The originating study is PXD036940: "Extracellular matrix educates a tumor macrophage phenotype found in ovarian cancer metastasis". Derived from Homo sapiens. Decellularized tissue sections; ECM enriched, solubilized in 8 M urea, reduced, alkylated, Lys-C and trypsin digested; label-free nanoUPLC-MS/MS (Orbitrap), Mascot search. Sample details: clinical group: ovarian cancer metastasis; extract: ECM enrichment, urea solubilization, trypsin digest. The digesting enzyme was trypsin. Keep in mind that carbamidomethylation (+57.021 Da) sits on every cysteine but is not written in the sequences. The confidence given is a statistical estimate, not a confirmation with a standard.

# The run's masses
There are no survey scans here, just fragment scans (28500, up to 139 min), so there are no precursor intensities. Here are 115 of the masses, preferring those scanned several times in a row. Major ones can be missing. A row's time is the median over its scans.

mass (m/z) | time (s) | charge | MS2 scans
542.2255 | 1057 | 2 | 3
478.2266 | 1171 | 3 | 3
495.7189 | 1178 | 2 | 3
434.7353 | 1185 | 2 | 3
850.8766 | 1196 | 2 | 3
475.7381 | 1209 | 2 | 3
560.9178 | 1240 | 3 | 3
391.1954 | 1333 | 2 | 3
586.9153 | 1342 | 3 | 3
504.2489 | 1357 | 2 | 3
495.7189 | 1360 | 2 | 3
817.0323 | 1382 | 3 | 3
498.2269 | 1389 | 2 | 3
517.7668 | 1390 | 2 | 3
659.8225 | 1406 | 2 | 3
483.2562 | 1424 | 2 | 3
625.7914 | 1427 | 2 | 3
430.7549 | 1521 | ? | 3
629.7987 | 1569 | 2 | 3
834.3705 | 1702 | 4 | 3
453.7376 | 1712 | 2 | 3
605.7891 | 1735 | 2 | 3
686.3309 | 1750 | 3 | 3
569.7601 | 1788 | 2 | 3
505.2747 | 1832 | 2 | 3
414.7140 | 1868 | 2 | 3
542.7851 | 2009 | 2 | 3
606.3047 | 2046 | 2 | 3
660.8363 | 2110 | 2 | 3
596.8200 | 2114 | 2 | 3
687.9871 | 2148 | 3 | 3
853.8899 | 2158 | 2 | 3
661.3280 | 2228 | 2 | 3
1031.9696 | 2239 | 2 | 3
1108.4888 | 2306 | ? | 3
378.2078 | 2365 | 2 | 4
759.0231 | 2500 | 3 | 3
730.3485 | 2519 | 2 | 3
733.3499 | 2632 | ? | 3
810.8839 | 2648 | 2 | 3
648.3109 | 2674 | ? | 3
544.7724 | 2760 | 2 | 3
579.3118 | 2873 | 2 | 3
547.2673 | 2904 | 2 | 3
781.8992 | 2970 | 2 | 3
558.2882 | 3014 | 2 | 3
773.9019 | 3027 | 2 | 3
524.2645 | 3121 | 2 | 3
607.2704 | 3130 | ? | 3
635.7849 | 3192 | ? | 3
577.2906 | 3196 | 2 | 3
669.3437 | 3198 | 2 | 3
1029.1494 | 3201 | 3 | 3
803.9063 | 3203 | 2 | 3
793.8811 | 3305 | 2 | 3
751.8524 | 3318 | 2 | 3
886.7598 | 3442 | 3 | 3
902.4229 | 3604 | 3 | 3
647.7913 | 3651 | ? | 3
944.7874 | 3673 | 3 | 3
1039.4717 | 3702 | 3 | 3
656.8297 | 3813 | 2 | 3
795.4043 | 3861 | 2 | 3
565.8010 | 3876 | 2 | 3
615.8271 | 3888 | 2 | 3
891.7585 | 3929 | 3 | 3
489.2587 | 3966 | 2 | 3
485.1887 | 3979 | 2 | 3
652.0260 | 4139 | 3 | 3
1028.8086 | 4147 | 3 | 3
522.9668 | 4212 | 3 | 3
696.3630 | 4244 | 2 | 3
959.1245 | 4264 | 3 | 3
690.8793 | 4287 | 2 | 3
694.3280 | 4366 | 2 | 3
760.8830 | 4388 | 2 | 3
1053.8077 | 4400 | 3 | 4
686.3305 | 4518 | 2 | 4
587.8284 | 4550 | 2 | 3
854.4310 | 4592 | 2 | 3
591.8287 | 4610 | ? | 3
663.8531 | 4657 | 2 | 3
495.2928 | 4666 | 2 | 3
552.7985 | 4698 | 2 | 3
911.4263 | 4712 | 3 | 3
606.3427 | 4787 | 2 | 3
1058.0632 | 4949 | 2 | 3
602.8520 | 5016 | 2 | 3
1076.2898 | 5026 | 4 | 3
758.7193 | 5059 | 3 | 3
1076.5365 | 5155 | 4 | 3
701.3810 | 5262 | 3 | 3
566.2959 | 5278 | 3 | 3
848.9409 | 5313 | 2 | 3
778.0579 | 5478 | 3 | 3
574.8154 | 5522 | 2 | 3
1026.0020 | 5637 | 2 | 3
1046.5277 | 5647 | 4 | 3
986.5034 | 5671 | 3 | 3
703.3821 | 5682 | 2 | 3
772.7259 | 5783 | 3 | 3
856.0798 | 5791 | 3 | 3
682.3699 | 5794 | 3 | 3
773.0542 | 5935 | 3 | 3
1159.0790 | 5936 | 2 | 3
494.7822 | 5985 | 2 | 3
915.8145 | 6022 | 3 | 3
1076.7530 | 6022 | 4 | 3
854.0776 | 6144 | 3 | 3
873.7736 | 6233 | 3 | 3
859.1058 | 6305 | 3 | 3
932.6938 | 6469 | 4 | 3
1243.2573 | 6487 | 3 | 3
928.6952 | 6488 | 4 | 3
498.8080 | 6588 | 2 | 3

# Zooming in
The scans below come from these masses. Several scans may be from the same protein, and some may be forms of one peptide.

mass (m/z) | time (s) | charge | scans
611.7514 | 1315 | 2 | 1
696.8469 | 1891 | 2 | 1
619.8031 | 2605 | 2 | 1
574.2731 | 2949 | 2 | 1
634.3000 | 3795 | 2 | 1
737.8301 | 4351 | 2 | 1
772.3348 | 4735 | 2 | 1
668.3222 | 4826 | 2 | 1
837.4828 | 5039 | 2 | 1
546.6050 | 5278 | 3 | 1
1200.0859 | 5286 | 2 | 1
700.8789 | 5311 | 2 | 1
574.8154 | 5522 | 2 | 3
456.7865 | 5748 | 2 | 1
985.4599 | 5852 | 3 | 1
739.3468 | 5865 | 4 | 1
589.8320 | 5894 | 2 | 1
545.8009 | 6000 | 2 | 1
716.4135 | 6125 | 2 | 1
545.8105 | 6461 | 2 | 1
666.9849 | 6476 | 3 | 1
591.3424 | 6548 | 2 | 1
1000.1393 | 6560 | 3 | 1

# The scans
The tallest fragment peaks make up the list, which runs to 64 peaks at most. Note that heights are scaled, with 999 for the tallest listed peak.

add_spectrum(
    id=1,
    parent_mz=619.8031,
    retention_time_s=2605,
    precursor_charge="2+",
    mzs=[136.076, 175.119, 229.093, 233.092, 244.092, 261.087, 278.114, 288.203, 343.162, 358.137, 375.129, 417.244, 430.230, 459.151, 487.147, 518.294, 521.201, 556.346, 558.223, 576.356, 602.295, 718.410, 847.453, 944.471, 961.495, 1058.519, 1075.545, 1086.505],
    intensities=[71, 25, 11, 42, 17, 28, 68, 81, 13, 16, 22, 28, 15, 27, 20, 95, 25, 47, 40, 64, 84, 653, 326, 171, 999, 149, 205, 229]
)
Best candidate: YNNEVTTEIR
Probability: 0.99
Peak labels: imm Y 136.076, y1 175.119, int. NN 229.093, int. NE 244.092, b2-NH3 261.087, b2 278.114, y2 288.203, int. NEV 343.162, int. NNE 358.137, b3-NH3 375.129, y3 417.244, y4 518.294, b4 521.201, y6 718.410, y7 847.453, y8-NH3 944.471, y8 961.495, y9-NH3 1058.519, y9 1075.545

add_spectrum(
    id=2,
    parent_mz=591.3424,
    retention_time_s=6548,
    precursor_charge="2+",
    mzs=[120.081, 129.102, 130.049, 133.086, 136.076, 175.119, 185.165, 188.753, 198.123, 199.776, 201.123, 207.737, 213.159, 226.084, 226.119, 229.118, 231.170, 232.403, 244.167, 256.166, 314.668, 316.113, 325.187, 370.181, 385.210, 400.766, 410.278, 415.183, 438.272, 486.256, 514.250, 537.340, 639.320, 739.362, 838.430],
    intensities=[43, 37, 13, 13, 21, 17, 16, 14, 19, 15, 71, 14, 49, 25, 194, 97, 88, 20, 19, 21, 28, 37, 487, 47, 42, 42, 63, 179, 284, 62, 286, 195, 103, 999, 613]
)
Best candidate: VEEGVPQVLVL
Probability: 0.99
Peak labels: int. PQ-CO 198.123, a2 201.123, y2-H2O 213.159, int. PQ 226.119, b2 229.118, y2 231.170, int. EEG 316.113, int. VPQ 325.187, b4 415.183, int. PQVL 438.272, a5 486.256, b5 514.250, int. PQVLV 537.340, b7 739.362, b8 838.430

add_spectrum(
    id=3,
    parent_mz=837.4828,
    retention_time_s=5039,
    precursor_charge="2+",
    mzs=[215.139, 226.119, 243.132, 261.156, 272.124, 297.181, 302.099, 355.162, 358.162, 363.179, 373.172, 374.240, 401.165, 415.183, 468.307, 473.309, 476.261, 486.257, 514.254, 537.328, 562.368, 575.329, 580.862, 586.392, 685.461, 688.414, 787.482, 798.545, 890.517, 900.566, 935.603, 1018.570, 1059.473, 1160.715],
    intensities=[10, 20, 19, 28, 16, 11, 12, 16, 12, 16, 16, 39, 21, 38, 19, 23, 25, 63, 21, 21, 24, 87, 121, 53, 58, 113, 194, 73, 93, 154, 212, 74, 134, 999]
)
Best candidate: IEDGVPQHLVLVLGGK
Probability: 0.99
Peak labels: a2 215.139, int. PQ 226.119, b2 243.132, y3 261.156, int. DGV 272.124, int. EDG 302.099, b3 358.162, int. PQH 363.179, y4 374.240, int. EDGV 401.165, b4 415.183, y9 2+ 468.307, y5 473.309, int. PQHL 476.261, b9-H2O 2+ 486.257, b5 514.254, int. PQHLV 575.329, y11 2+ 580.862, y6 586.392, y7 685.461, int. PQHLVL 688.414, y8 798.545, y9 935.603, y11 1160.715

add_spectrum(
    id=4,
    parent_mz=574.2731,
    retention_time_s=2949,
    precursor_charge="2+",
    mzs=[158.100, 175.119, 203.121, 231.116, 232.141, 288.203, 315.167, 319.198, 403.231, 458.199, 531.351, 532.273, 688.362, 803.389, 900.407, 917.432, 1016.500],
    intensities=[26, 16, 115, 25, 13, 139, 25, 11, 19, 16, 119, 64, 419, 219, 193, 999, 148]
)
Best candidate: MVNDGVEDLR
Probability: 0.99
Peak labels: y1 175.119, a2 203.121, b2 231.116, y2 288.203, y3 403.231, y4 532.273, y6 688.362, y7 803.389, y8-NH3 900.407, y8 917.432, y9 1016.500

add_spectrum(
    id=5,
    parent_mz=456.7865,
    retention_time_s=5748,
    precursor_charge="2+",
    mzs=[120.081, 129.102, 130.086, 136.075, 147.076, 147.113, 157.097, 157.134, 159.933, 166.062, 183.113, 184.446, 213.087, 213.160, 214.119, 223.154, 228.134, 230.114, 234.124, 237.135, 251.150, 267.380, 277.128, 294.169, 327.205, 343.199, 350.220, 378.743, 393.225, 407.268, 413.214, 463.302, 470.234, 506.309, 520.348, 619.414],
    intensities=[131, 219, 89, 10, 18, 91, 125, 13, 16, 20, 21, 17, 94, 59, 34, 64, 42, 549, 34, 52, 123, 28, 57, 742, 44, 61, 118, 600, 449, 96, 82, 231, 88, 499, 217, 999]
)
Best candidate: (carb)-LHVLLFK
Probability: 0.90
Peak labels: imm F 120.081, a1 129.102, y1-NH3 130.086, y1 147.113, b1 157.097, int. VL 213.160, int. HV 237.135, int. HVL 350.220, y6 2+ 378.743, b3 393.225, y3 407.268, int. HVLL 463.302, b4 506.309, y4 520.348, y5 619.414

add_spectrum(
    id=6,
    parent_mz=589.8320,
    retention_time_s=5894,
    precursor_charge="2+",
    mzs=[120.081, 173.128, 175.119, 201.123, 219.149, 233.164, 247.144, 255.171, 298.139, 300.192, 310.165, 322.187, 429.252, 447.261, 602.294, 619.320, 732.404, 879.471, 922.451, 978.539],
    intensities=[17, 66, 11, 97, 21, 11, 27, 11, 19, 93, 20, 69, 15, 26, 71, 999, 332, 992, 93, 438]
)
Best candidate: SLVFIPAEFR
Probability: 0.99
Peak labels: imm F 120.081, a2 173.128, y1 175.119, b2 201.123, int. VF-CO 219.149, int. VF 247.144, int. PAE 298.139, b3 300.192, y5 2+ 310.165, y2 322.187, b4-H2O 429.252, b4 447.261, y5-NH3 602.294, y5 619.320, y6 732.404, y7 879.471, y8 978.539

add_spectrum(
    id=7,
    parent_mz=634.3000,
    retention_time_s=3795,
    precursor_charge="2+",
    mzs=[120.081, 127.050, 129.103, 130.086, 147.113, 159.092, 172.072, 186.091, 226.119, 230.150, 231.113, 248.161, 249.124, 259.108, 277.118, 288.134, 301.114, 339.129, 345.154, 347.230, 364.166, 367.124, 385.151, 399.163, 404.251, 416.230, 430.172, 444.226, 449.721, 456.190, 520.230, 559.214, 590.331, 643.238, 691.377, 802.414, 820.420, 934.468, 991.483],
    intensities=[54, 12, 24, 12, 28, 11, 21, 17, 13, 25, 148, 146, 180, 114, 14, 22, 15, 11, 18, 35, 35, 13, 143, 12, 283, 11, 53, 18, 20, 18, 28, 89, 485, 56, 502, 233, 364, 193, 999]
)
Best candidate: EFGNETWGVTK
Probability: 0.99
Peak labels: imm F 120.081, y1-H2O 129.103, y1-NH3 130.086, y1 147.113, imm W 159.092, int. GN 172.072, y2-H2O 230.150, y2 248.161, a2 249.124, b2-H2O 259.108, b2 277.118, int. TW 288.134, int. GNE 301.114, int. TWG 345.154, y3 347.230, y4 404.251, b4-H2O 430.172, int. TWGV 444.226, b5-H2O 559.214, y5 590.331, y6 691.377, y7-H2O 802.414, y7 820.420, y8 934.468, y9 991.483

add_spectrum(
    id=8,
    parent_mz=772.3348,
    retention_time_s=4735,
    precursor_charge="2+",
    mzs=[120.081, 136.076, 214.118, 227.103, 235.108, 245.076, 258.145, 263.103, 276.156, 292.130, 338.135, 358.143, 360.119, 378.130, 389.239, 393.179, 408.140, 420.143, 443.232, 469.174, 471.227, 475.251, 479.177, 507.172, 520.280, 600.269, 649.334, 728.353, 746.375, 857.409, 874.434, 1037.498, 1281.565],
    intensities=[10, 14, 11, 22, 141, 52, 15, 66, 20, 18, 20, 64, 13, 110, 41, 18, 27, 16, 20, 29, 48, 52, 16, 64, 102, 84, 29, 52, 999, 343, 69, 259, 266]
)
Best candidate: DFDEYQPEMLEK
Probability: 0.99
Peak labels: imm F 120.081, imm Y 136.076, int. PE 227.103, a2 235.108, int. DE 245.076, y2-H2O 258.145, b2 263.103, y2 276.156, int. YQ 292.130, int. PEM 358.143, b3-H2O 360.119, b3 378.130, y3 389.239, int. DEY 408.140, int. PEML 471.227, a4 479.177, b4 507.172, y4 520.280, int. PEMLE 600.269, y6 746.375, y7-NH3 857.409, y7 874.434, y8 1037.498, y10 1281.565

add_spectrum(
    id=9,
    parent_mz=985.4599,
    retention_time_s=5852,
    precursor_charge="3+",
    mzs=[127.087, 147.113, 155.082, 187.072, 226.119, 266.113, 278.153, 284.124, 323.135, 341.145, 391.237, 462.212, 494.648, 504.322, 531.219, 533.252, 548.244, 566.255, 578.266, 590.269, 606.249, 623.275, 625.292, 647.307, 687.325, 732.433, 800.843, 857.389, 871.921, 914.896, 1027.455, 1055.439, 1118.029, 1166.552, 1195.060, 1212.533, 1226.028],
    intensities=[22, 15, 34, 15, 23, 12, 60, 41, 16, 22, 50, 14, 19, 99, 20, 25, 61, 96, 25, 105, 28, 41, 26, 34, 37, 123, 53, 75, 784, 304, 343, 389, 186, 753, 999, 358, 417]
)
Best candidate: GPEGPQGPP(ox)GHQGPP(ox)GPDECEILDIIMK
Probability: 0.65
Peak labels: a2 127.087, y1 147.113, b2 155.082, int. EG 187.072, int. PQ 226.119, b3-H2O 266.113, y2 278.153, b3 284.124, b4-H2O 323.135, b4 341.145, y3 391.237, y4 504.322, b6-H2O 548.244, b6 566.255, b12 2+ 578.266, int. PP(ox)GHQG 590.269, b7-NH3 606.249, b7 623.275, y6 732.433, y15 2+ 871.921, b11 1027.455, b21 2+ 1055.439, y20 2+ 1118.029, y21 2+ 1166.552, y22 2+ 1195.060, b13 1212.533, b24 2+ 1226.028

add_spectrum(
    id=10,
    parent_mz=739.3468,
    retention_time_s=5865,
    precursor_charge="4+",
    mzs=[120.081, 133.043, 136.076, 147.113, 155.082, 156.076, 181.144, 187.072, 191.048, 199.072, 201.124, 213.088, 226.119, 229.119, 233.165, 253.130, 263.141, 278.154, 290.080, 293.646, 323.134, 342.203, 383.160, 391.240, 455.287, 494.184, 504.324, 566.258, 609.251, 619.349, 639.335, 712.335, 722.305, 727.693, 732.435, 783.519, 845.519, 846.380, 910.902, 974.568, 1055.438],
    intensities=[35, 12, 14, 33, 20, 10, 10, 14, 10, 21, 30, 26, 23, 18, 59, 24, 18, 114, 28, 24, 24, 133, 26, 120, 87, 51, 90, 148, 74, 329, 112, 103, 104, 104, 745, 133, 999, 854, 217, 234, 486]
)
Best candidate: GPEGPQGPP(ox)GHQGPP(ox)GPDECEILDIIMK
Probability: 0.30
Peak labels: imm C(cam) 133.043, y1 147.113, b2 155.082, int. EG 187.072, int. LD-CO 201.124, int. PD 213.088, int. PQ 226.119, int. LD 229.119, y2 278.154, int. EC 290.080, b4-H2O 323.134, int. ILD 342.203, int. P(ox)GPD 383.160, y3 391.240, int. ILDI 455.287, y4 504.324, b6 566.258, int. PP(ox)GPDE 609.251, y5 619.349, y6 732.435, y7 845.519, b18 2+ 846.380, b19 2+ 910.902, y8 974.568, b21 2+ 1055.438

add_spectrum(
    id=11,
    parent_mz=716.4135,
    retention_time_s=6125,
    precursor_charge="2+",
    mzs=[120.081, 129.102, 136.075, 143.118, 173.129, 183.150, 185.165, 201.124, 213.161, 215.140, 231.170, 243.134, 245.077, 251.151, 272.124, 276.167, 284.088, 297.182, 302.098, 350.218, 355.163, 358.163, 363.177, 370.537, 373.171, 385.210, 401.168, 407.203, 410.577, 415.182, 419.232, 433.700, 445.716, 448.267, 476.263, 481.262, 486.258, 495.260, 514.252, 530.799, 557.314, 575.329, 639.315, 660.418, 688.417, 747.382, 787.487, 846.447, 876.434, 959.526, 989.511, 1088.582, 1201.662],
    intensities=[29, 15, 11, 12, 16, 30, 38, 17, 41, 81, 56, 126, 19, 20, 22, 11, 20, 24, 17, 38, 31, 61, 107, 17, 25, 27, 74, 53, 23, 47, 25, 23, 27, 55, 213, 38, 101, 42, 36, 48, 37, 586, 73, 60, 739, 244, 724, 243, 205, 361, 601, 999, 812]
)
Relative to scan 3, the neutral mass is about 242.14 Da lighter. Recurring here: that scan's b2, b3, b4 and b5. Shifted by that mass: scan 3's y5 to 231.170 (y2 here).
Best candidate: IEDGVPQHLVLVL
Probability: 0.99
Peak labels: y2-H2O 213.161, a2 215.140, y2 231.170, b2 243.134, int. ED 245.077, int. HL 251.151, int. DGV 272.124, int. EDG-H2O 284.088, int. EDG 302.098, int. HLV 350.218, b3 358.163, int. PQH 363.177, int. EDGV 401.168, b4 415.182, int. PQHL 476.263, b9-H2O 2+ 486.258, b9 2+ 495.260, b5 514.252, int. PQHLV 575.329, int. PQHLVL 688.417, b8 876.434, b9 989.511, b10 1088.582, b11 1201.662

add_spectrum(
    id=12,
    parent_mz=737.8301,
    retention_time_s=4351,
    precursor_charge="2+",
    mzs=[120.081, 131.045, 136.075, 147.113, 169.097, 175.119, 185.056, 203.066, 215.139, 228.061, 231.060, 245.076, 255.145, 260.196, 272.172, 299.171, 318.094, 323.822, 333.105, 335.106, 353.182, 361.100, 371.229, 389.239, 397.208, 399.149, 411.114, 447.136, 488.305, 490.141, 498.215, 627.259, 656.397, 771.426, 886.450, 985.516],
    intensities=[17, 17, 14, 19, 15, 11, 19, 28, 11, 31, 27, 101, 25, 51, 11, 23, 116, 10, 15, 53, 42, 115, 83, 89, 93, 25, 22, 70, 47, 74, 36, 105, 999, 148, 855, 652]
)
Best candidate: (carb)-SDDEVDDPAVELK
Probability: 0.85
Peak labels: b1 131.045, y1 147.113, int. PA 169.097, int. DD-CO 203.066, b2-H2O 228.061, int. DD 231.060, int. DE 245.076, y2 260.196, a3 333.105, b3 361.100, y3-H2O 371.229, y3 389.239, int. PAVE 397.208, int. DDPA 399.149, y4 488.305, b4 490.141, y6 656.397, y7 771.426, y8 886.450, y9 985.516

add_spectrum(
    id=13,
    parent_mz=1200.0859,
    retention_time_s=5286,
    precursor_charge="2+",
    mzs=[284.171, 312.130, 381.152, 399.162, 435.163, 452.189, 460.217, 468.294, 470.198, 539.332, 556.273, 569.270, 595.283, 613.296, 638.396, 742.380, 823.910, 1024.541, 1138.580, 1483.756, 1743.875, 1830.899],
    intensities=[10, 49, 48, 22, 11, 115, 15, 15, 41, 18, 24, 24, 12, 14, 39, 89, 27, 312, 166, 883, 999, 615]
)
Best candidate: (carb)-GGPGSAVSPYPTFNPSSDVAALHK
Probability: 0.85
Peak labels: y2 284.171, b4 312.130, b5-H2O 381.152, b5 399.162, b6-H2O 452.189, int. PTFN 460.217, y4 468.294, b6 470.198, y5 539.332, b7 569.270, y6 638.396, y14 2+ 742.380, y15 2+ 823.910, y10 1024.541, y11 1138.580, y14 1483.756, y16 1743.875, y17 1830.899

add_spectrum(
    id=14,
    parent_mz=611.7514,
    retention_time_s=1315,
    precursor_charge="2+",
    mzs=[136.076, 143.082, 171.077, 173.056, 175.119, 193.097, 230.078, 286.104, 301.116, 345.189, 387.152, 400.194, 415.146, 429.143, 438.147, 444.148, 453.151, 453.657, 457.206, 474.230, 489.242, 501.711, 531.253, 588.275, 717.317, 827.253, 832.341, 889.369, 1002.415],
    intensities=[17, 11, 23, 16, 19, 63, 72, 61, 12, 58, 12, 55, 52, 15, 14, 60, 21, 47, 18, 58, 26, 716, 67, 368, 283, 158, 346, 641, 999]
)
Best candidate: GYP(ox)GDEGGP(ox)GER
Probability: 0.75
Peak labels: imm Y 136.076, int. P(ox)G-CO 143.082, int. P(ox)G 171.077, int. GD 173.056, y1 175.119, a2 193.097, int. P(ox)GD 286.104, int. P(ox)GDE 415.146, y4-NH3 457.206, y4 474.230, y10 2+ 501.711, y5 531.253, y6 588.275, y7 717.317, y8 832.341, y9 889.369, y10 1002.415

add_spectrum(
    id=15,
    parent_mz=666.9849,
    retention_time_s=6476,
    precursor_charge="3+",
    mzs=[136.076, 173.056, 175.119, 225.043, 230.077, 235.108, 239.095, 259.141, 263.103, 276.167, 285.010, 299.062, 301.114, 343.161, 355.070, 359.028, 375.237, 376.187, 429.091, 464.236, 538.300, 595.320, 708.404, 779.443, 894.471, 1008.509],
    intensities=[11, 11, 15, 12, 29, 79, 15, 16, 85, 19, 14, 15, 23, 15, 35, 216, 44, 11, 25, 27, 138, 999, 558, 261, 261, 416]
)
Best candidate: DFINDATDVNDALGYVTR
Probability: 0.99
Peak labels: imm Y 136.076, y1 175.119, int. ND 230.077, a2 235.108, y2-NH3 259.141, b2 263.103, y2 276.167, int. NDA 301.114, int. IND 343.161, y3 375.237, b3 376.187, y4 538.300, y5 595.320, y6 708.404, y7 779.443, y8 894.471, y9 1008.509

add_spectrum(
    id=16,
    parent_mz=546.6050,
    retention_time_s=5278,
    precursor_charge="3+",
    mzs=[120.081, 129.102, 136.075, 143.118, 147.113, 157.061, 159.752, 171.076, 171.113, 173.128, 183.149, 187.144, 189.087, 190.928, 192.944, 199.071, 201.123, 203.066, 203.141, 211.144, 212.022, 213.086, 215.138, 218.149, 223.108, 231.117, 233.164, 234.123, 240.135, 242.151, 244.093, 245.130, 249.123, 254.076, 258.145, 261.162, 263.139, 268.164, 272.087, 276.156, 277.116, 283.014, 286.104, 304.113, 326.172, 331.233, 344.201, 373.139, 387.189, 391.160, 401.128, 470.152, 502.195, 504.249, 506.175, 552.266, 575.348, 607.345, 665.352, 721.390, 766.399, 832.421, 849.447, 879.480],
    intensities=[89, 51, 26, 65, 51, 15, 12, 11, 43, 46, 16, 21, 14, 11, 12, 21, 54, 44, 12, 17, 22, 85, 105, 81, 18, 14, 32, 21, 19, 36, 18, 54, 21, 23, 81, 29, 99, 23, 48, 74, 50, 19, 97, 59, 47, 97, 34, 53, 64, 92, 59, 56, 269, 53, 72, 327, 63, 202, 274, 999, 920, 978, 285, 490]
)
Best candidate: DSSESIGLQNFEIAK
Probability: 0.99
Peak labels: imm F 120.081, y1-H2O 129.102, int. IG-CO 143.118, y1 147.113, int. IG 171.113, y2-NH3 201.123, b2 203.066, y2 218.149, int. SIG-H2O 240.135, int. LQ 242.151, int. FE-CO 249.123, int. SIG 258.145, b3-H2O 272.087, int. FE 277.116, int. SSE-H2O 286.104, int. SSE 304.113, y3 331.233, int. ESIG 387.189, int. NFE 391.160, b4-H2O 401.128, b5 506.175, y5 607.345, y6 721.390, y7-NH3 832.421, y7 849.447

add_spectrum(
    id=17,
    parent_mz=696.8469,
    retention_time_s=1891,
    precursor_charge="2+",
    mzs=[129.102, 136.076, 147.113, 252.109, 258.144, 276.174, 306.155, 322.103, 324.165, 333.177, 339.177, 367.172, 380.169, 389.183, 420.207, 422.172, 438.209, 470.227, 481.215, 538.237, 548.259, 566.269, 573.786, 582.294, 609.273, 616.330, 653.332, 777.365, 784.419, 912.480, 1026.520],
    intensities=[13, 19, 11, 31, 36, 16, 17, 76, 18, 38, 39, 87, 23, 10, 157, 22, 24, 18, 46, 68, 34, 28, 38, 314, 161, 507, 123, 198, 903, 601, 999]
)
Best candidate: (carb)-SVHNGAPAPVSGEK
Probability: 0.70
Peak labels: y1-H2O 129.102, y1 147.113, int. HN 252.109, y2-H2O 258.144, y3 333.177, a3 339.177, b3 367.172, int. HNGA 380.169, b8 2+ 389.183, y4 420.207, int. PVSGE 470.227, b4 481.215, b5 538.237, y12-NH3 2+ 573.786, y12 2+ 582.294, b6 609.273, y6 616.330, b8 777.365, y8 784.419, y10 912.480, y11 1026.520

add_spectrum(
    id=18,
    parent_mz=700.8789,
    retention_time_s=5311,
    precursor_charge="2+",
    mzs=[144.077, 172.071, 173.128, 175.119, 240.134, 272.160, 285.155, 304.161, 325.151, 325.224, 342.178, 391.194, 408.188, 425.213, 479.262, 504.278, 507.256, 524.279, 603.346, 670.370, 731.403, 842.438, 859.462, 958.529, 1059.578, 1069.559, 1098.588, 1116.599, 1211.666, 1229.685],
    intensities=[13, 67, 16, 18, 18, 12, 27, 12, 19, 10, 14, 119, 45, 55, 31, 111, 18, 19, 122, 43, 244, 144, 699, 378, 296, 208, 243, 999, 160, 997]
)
Best candidate: (carb)-QLGTVQQVISER
Probability: 0.80
Peak labels: a1 144.077, b1 172.071, y1 175.119, int. LGT 272.160, b2 285.155, y2 304.161, b3-NH3 325.151, b3 342.178, y3 391.194, b4-H2O 425.213, y4 504.278, b5-H2O 524.279, y5 603.346, y6 731.403, y7-NH3 842.438, y7 859.462, y8 958.529, y9 1059.578, y10-H2O 1098.588, y10 1116.599, y11-H2O 1211.666, y11 1229.685

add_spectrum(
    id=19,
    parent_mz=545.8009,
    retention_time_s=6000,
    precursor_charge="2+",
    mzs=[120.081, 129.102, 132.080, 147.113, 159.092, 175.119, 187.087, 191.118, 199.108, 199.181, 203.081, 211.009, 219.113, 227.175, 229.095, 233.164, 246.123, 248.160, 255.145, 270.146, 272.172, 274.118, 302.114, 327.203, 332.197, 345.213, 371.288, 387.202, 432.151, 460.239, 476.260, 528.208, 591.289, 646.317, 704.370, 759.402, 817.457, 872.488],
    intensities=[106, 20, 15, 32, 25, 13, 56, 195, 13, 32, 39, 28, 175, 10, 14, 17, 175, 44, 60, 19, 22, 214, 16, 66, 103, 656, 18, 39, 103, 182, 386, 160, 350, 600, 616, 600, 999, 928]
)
Best candidate: AFLLWDPTK
Probability: 0.99
Peak labels: imm F 120.081, y1-H2O 129.102, y1 147.113, imm W 159.092, a2 191.118, int. PT 199.108, int. LL-CO 199.181, b2 219.113, int. LL 227.175, y2 248.160, int. WD-CO 274.118, int. WD 302.114, y3-H2O 327.203, b3 332.197, y3 345.213, y4 460.239, y5 646.317, y6 759.402, y7 872.488

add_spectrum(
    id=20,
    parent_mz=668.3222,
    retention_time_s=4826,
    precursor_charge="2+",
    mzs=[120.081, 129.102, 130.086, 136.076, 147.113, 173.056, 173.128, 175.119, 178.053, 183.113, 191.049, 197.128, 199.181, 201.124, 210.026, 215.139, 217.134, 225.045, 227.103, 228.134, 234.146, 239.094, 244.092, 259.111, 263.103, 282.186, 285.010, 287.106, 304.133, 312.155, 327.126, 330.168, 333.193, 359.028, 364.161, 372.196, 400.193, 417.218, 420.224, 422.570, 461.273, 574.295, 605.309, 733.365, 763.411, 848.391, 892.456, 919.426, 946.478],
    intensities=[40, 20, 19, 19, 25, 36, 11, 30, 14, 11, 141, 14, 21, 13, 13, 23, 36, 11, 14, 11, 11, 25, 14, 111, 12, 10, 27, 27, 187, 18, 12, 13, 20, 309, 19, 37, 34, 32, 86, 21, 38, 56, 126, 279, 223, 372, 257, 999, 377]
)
Best candidate: (carb)-M(ox)LLADQGQSWK
Probability: 0.90
Peak labels: y1-H2O 129.102, y1-NH3 130.086, y1 147.113, b1 191.049, int. DQ 244.092, b2 304.133, y2 333.193, b3 417.218, y3 420.224, y5 605.309, y6 733.365, y7 848.391, y8 919.426

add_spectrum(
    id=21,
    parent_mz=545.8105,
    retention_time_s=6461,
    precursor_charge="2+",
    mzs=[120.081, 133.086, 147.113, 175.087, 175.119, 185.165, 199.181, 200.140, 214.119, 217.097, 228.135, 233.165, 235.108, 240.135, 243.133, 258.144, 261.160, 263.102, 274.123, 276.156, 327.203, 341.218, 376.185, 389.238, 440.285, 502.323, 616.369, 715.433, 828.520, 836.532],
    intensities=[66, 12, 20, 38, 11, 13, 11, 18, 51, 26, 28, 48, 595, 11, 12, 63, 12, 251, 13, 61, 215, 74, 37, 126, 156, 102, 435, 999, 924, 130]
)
Best candidate: DFLVNLLEK
Probability: 0.99
Peak labels: imm F 120.081, y1 147.113, int. NL-CO 200.140, int. VN 214.119, int. NL 228.135, int. FL-CO 233.165, a2 235.108, int. LE 243.133, y2-H2O 258.144, int. FL 261.160, b2 263.102, y2 276.156, int. LVN 327.203, int. NLL 341.218, b3 376.185, y3 389.238, int. LVNL 440.285, y4 502.323, y5 616.369, y6 715.433, y7 828.520

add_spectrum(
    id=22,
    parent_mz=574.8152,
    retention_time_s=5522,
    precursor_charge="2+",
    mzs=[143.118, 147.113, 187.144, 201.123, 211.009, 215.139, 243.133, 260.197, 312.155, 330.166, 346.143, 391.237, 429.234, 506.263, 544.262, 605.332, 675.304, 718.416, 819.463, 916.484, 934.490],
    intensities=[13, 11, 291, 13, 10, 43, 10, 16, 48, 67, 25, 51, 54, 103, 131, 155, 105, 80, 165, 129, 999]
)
Best candidate: TIDTIVDMIK
Probability: 0.99
Peak labels: y1 147.113, a2 187.144, b2 215.139, y2 260.197, b3-H2O 312.155, b3 330.166, int. VDM 346.143, y3 391.237, int. DTIV 429.234, y4 506.263, y5 605.332, y6 718.416, y7 819.463, y8-H2O 916.484, y8 934.490

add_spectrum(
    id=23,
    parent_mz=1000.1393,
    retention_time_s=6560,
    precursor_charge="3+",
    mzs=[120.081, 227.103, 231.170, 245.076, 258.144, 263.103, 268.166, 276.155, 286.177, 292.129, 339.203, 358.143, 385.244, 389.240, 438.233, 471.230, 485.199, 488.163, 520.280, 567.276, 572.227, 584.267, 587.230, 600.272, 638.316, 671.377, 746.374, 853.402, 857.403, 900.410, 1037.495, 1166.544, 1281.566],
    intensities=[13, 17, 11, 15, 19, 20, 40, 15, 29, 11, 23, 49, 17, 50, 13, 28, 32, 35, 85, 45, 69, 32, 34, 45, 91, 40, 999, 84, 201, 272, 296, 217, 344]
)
Compared with scan 8, this peptide measures about 1454.74 Da heavier. Shared peaks include that scan's y2, y3, y4, y6, y8 and y10.
Best candidate: VSVVANTPSGPVEAFDFDEYQPEMLEK
Probability: 0.90
Peak labels: imm F 120.081, int. PE 227.103, int. DE 245.076, y2-H2O 258.144, int. FD 263.103, b3-H2O 268.166, y2 276.155, b3 286.177, int. YQ 292.129, int. PEM 358.143, b4 385.244, y3 389.240, int. PSGPV 438.233, int. PEML 471.230, y4 520.280, int. PSGPVE 567.276, int. PEMLE 600.272, b7 671.377, y6 746.374, y7-NH3 857.403, y8 1037.495, y9 1166.544, y10 1281.566

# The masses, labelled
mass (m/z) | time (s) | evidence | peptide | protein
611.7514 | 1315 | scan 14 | GYP(ox)GDEGGP(ox)GER (uncertain) | COL6A3, if the peptide is right
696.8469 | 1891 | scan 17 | (carb)-SVHNGAPAPVSGEK (uncertain) | COL6A3, if the peptide is right
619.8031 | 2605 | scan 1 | YNNEVTTEIR | COL6A3
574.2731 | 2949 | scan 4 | MVNDGVEDLR | GSTP1
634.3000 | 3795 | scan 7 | EFGNETWGVTK | CALR
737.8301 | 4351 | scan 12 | (carb)-SDDEVDDPAVELK | COL6A3
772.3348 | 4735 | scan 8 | DFDEYQPEMLEK | COL6A3
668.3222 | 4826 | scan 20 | (carb)-M(ox)LLADQGQSWK | GSTP1
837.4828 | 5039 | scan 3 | IEDGVPQHLVLVLGGK | COL6A3
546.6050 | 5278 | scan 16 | DSSESIGLQNFEIAK | COL6A1
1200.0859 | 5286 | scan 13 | (carb)-GGPGSAVSPYPTFNPSSDVAALHK | ANXA1
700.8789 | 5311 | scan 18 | (carb)-QLGTVQQVISER (uncertain) | COL6A3, if the peptide is right
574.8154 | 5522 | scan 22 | TIDTIVDMIK | COL6A1
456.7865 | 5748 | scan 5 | (carb)-LHVLLFK | CAVIN3
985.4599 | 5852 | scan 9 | GPEGPQGPP(ox)GHQGPP(ox)GPDECEILDIIMK (uncertain) | COL6A1, if the peptide is right
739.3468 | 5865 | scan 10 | GPEGPQGPP(ox)GHQGPP(ox)GPDECEILDIIMK (only a guess) | COL6A1, if the peptide is right
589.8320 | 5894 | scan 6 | SLVFIPAEFR | COL6A3
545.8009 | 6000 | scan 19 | AFLLWDPTK | BLVRB
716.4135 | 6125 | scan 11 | IEDGVPQHLVLVL | COL6A3
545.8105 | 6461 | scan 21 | DFLVNLLEK | COL6A3
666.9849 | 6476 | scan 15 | DFINDATDVNDALGYVTR | COL6A1
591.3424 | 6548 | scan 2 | VEEGVPQVLVL | COL6A3
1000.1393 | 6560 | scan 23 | VSVVANTPSGPVEAFDFDEYQPEMLEK | COL6A3

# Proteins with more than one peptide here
- Scans 1, 2, 3, 6, 8, 11, 12, 21 and 23: 9 peptides of Collagen alpha-3(VI) chain (COL6A3, P12111). These scans cover residues 263-271, 342-352, 600-609, 1348-1360, 1536-1551, 1887-1913 and 2450-2459 of its 3177 residues. Scans 14, 17 and 18 may belong here too.
- Scans 4 and 20: 2 peptides of Glutathione S-transferase P (GSTP1, P09211). These scans cover residues 20-30 and 92-101 of its 210 residues.
- Scans 15, 16 and 22: 3 peptides of Collagen alpha-1(VI) chain (COL6A1, P12109). These scans cover residues 231-240, 621-635 and 908-925 of its 1028 residues. Scans 9 and 10 may belong here too.